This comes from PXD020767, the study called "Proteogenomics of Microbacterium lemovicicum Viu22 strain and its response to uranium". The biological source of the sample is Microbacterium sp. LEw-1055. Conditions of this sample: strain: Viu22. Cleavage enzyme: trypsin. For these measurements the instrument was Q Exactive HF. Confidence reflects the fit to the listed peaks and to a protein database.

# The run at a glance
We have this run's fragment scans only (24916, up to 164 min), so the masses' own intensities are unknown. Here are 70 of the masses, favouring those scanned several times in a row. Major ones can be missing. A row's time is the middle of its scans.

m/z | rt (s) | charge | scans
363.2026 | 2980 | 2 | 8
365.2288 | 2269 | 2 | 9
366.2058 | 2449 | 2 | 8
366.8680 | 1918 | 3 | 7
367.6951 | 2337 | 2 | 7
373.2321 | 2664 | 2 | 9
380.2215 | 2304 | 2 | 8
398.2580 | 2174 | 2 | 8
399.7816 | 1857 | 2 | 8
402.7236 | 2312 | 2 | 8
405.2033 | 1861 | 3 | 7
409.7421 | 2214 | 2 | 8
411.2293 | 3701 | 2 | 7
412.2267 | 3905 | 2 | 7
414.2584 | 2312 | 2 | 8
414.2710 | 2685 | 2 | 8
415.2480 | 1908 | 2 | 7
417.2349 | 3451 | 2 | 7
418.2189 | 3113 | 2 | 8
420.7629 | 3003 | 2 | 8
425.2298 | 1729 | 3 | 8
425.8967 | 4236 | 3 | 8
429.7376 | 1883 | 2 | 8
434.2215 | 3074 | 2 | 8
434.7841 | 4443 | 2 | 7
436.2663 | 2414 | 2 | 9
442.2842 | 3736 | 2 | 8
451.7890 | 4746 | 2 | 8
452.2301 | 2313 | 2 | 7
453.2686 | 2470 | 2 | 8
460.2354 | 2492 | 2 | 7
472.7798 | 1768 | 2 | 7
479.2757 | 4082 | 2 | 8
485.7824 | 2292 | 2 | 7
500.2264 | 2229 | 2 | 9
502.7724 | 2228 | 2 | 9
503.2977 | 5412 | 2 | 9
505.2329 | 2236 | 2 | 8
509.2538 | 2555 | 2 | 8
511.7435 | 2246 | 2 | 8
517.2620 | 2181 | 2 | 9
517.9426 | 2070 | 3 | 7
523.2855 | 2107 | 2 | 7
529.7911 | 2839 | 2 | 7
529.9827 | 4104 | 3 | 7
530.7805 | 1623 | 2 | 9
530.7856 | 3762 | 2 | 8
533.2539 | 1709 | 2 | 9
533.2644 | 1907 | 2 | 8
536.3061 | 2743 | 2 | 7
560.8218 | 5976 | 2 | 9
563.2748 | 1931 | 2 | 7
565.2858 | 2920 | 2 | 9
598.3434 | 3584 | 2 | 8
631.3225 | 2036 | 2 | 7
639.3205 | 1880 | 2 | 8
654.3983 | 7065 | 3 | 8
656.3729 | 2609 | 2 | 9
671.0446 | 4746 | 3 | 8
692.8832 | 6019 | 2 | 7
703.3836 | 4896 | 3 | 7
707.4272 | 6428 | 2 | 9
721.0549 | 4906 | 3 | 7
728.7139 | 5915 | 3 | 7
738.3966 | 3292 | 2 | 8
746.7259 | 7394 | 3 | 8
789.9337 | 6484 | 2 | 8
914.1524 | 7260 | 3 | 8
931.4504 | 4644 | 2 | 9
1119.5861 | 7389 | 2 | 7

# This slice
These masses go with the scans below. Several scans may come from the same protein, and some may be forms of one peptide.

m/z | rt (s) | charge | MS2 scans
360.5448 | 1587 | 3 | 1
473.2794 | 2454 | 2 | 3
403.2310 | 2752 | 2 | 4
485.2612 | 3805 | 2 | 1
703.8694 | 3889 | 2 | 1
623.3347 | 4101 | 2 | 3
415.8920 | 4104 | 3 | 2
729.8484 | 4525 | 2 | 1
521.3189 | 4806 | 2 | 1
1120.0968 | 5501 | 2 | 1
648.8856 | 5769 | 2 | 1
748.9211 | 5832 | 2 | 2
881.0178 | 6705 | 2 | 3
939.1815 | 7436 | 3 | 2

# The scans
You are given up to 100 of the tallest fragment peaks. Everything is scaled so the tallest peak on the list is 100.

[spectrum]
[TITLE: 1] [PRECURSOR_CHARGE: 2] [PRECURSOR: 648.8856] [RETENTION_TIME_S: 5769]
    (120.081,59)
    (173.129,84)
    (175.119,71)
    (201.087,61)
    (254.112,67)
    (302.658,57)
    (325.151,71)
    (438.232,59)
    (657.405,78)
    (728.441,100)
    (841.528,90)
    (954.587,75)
Peak annotations: 175.119 is y1 | 657.405 is y6 | 728.441 is y7 | 841.528 is y8 | 201.087 is b2 | 254.112 is b3-18 | 325.151 is b4-18 | 438.232 is b5-18
Candidates, best first:
1. EAAALLAGLQLAR - probable, 90%

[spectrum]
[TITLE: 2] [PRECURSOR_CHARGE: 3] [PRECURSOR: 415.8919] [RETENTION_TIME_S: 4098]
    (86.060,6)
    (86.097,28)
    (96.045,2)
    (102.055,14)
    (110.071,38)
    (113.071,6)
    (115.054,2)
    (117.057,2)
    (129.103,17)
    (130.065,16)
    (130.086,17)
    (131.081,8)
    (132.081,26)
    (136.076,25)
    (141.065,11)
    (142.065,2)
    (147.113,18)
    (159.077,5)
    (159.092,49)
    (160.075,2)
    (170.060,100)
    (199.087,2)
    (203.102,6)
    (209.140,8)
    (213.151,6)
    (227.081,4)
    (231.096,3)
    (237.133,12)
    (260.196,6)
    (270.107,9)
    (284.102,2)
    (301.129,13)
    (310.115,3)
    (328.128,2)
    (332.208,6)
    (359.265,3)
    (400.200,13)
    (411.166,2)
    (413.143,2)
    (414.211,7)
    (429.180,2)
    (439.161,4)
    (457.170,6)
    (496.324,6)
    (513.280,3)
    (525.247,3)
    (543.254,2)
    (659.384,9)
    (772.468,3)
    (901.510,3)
Peak annotations: 147.113 is y1 | 260.196 is y2 | 359.265 is y3 | 496.324 is y4 | 659.384 is y5 | 772.468 is y6 | 901.510 is y7 | 129.103 is y1-18 | 130.086 is y1-17 | 400.200 is internal-YHV | 414.211 is internal-IYH | 513.280 is internal-IYHV | 543.254 is internal-EIYH | 86.097 is imm(L/I) | 102.055 is imm(E) | 110.071 is imm(H) | 136.076 is imm(Y) | 159.092 is imm(W)
Candidates, best first:
1. WGTEIYHVLK - secure, 99%

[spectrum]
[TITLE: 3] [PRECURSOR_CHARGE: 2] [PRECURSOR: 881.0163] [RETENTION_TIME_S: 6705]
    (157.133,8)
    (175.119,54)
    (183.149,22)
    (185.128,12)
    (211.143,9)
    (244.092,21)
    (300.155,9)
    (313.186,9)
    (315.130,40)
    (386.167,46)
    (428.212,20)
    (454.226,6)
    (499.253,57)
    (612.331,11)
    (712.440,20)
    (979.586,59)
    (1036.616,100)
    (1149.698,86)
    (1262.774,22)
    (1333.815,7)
Peak annotations: 175.119 is y1 | 712.440 is y6 | 979.586 is y9 | 1036.616 is y10 | 1149.698 is y11 | 1262.774 is y12 | 1333.815 is y13 | 185.128 is b2 | 300.155 is b3 | 428.212 is b4 | 499.253 is b5 | 612.331 is b6 | 157.133 is a2 | 183.149 is internal-LP-28 | 211.143 is internal-LP | 244.092 is internal-DQ | 313.186 is internal-QAI | 315.130 is internal-ADQ | 386.167 is internal-ADQA
Candidates, best first:
1. IADQAIIGPGLPLLVDR - secure, 99%

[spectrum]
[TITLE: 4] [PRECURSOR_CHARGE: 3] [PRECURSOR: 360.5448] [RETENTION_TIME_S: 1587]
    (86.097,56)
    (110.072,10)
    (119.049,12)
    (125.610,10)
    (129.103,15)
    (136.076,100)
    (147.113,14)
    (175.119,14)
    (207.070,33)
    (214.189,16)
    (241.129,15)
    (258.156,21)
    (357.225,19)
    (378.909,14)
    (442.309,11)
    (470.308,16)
Peak annotations: 147.113 is y1 | 258.156 is b2 | 357.225 is b3 | 470.308 is b4 | 129.103 is y1-18 | 241.129 is b2-17 | 86.097 is imm(L/I) | 136.076 is imm(Y)
Candidates, best first:
1. TRVLYGGSVK - probable, 90%

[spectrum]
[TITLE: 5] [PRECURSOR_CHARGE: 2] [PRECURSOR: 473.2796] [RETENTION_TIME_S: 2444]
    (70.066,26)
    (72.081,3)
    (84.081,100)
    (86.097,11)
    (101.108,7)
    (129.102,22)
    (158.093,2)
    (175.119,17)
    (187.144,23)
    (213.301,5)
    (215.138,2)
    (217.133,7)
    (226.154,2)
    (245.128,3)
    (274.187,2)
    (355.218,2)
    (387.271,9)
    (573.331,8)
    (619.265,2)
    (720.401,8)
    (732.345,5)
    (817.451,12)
Peak annotations: 175.119 is y1 | 387.271 is y3 | 573.331 is y5 | 720.401 is y6 | 817.451 is y7 | 226.154 is b2 | 158.093 is y1-17 | 101.108 is a1 | 70.066 is imm(P) | 72.081 is imm(V) | 84.081 is imm(K-17) | 86.097 is imm(L/I)
Candidates, best first:
1. KPFADVIR - secure, 99%

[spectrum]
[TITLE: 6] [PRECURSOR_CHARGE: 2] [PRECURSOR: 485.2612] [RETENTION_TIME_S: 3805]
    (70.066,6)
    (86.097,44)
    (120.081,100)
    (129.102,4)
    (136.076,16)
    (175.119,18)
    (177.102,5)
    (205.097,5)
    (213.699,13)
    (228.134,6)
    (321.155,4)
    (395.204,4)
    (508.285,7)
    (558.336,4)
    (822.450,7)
Peak annotations: 175.119 is y1 | 395.204 is y3 | 508.285 is y4 | 822.450 is y8 | 205.097 is b2 | 321.155 is y2-17 | 177.102 is a2 | 86.097 is imm(L/I) | 120.081 is imm(F) | 136.076 is imm(Y)
Candidates, best first:
1. FGGSIIGYR - secure, 99%

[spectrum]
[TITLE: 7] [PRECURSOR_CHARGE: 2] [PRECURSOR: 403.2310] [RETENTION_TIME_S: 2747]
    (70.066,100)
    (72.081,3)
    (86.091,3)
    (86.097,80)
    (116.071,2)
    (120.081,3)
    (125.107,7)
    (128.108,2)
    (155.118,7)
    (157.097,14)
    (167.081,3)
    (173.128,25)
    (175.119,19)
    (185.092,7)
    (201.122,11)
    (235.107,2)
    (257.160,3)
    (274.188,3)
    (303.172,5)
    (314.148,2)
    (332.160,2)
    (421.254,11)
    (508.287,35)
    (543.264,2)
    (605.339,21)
Peak annotations: 175.119 is y1 | 274.188 is y2 | 421.254 is y3 | 508.287 is y4 | 605.339 is y5 | 303.172 is y5^2 | 201.122 is b2 | 257.160 is y2-17 | 173.128 is a2 | 157.097 is internal-SP-28 | 167.081 is internal-SP-18 | 185.092 is internal-SP | 235.107 is internal-SF | 314.148 is internal-PSF-18 | 332.160 is internal-PSF | 70.066 is imm(P) | 72.081 is imm(V) | 86.097 is imm(L/I) | 120.081 is imm(F)
Candidates, best first:
1. LSPSFVR - secure, 99%

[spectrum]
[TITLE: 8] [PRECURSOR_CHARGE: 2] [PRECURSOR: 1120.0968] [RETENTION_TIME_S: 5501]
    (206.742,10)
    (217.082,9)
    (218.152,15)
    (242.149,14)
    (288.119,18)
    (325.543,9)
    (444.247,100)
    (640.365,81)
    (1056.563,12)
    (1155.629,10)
Peak annotations: 218.152 is y2 | 444.247 is y4 | 640.365 is y6 | 1056.563 is y10 | 1155.629 is y11 | 242.149 is b2 | 217.082 is internal-SE | 288.119 is internal-SEA
Candidates, best first:
1. LQSEAIDEVVVTDTVPVPEAK - probable, 90%

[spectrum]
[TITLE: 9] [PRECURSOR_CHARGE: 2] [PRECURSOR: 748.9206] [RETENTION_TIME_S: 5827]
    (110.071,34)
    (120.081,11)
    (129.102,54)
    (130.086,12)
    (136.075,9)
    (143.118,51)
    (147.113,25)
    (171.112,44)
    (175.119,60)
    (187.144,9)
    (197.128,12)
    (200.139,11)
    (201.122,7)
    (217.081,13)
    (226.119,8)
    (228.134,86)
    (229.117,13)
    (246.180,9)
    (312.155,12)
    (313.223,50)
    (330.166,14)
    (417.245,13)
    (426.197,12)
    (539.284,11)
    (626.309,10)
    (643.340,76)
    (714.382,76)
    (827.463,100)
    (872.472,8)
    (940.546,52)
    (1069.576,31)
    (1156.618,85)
Peak annotations: 175.119 is y1 | 417.245 is y3 | 643.340 is y5 | 714.382 is y6 | 827.463 is y7 | 940.546 is y8 | 1156.618 is y10 | 171.112 is b2 | 228.134 is b3 | 626.309 is y5-17 | 539.284 is b6-18 | 143.118 is a2 | 200.139 is a3 | 201.122 is internal-IS | 217.081 is internal-SE | 312.155 is internal-ISE-18 | 330.166 is internal-ISE
Candidates, best first:
1. LGGISEILAPEIER - secure, 99%

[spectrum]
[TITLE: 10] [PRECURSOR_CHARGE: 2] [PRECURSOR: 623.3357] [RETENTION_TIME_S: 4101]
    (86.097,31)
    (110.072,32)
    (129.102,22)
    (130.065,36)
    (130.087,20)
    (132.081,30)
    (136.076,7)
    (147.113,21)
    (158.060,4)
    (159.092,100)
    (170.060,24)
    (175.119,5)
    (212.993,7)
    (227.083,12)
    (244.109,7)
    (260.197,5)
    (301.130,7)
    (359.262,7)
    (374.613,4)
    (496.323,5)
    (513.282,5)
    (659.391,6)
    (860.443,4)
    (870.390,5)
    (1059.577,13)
Same neutral mass as scan 2, in a different charge state and at about the same time. Recurring here: that scan's y1, y2, y3, y4 and y5.
Peak annotations: 147.113 is y1 | 260.197 is y2 | 359.262 is y3 | 496.323 is y4 | 659.391 is y5 | 1059.577 is y9 | 244.109 is b2 | 129.102 is y1-18 | 130.087 is y1-17 | 301.130 is internal-YH | 513.282 is internal-IYHV | 86.097 is imm(L/I) | 110.072 is imm(H) | 136.076 is imm(Y) | 159.092 is imm(W)
Candidates, best first:
1. WGTEIYHVLK - secure, 99%

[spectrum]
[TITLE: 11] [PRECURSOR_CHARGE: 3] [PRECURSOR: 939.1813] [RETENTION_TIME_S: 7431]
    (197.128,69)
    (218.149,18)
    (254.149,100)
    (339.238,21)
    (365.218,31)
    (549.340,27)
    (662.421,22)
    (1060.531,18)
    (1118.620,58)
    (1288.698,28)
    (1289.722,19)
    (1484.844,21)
Peak annotations: 218.149 is y2 | 365.218 is y3 | 549.340 is y5 | 662.421 is y6 | 1118.620 is y11 | 1484.844 is y15 | 1060.531 is b10 | 197.128 is internal-PV | 254.149 is internal-PVG
Candidates, best first:
1. VKDVMTSEGLVTAPVGIGANDVIALFAK - probable, 90%

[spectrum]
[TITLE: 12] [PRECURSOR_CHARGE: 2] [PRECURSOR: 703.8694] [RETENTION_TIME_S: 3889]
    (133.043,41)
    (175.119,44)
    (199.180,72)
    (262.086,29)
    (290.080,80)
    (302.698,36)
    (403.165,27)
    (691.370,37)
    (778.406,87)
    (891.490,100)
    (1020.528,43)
Peak annotations: 175.119 is y1 | 691.370 is y7 | 778.406 is y8 | 891.490 is y9 | 1020.528 is y10 | 199.180 is a2 | 262.086 is internal-C[Carbamidomethyl]E-28 | 290.080 is internal-C[Carbamidomethyl]E | 403.165 is internal-LC[Carbamidomethyl]E | 133.043 is imm(C(cam))
Candidates, best first:
1. LLC[Carbamidomethyl]ELSGSSTLAR - probable, 90%

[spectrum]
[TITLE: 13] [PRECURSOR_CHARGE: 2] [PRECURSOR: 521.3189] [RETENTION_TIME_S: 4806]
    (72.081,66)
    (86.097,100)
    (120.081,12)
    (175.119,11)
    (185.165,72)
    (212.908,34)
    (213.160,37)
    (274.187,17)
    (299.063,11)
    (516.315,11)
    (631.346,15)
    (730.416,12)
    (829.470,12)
Peak annotations: 175.119 is y1 | 274.187 is y2 | 516.315 is y4 | 631.346 is y5 | 730.416 is y6 | 829.470 is y7 | 213.160 is b2 | 185.165 is a2 | 72.081 is imm(V) | 86.097 is imm(L/I)
Candidates, best first:
1. LVVVDLEVR - secure, 99%

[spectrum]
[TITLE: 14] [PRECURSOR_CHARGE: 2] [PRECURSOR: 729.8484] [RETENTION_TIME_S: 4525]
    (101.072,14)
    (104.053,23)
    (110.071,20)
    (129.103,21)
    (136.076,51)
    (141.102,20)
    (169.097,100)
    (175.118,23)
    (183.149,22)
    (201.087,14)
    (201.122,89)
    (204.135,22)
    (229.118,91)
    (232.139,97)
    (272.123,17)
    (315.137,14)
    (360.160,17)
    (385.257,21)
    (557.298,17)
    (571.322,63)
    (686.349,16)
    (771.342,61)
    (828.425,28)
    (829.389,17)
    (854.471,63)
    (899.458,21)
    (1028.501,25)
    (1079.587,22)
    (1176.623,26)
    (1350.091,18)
Peak annotations: 175.118 is y1 | 385.257 is y3 | 571.322 is y5 | 686.349 is y6 | 828.425 is y8 | 899.458 is y9 | 1028.501 is y10 | 229.118 is b2 | 360.160 is b3 | 201.122 is a2 | 272.123 is internal-AEA | 104.053 is imm(M)
Candidates, best first:
1. DLMAEAAADGEPIR - secure, 99%

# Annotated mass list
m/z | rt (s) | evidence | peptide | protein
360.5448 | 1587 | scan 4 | TRVLYGGSVK | tpiA
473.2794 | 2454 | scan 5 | KPFADVIR | -
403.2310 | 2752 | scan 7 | LSPSFVR | -
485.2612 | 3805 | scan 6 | FGGSIIGYR | -
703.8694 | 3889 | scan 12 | LLC[Carbamidomethyl]ELSGSSTLAR | -
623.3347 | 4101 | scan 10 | WGTEIYHVLK | -
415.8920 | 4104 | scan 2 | WGTEIYHVLK | -
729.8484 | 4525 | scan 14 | DLMAEAAADGEPIR | -
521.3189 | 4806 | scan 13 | LVVVDLEVR | -
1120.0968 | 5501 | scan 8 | LQSEAIDEVVVTDTVPVPEAK | -
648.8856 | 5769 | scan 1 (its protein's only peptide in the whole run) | EAAALLAGLQLAR | WYL domain-containing protein (A0A2T7WIF1) (rests on one peptide)
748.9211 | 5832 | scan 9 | LGGISEILAPEIER | -
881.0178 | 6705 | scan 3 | IADQAIIGPGLPLLVDR | -
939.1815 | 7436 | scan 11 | VKDVMTSEGLVTAPVGIGANDVIALFAK | -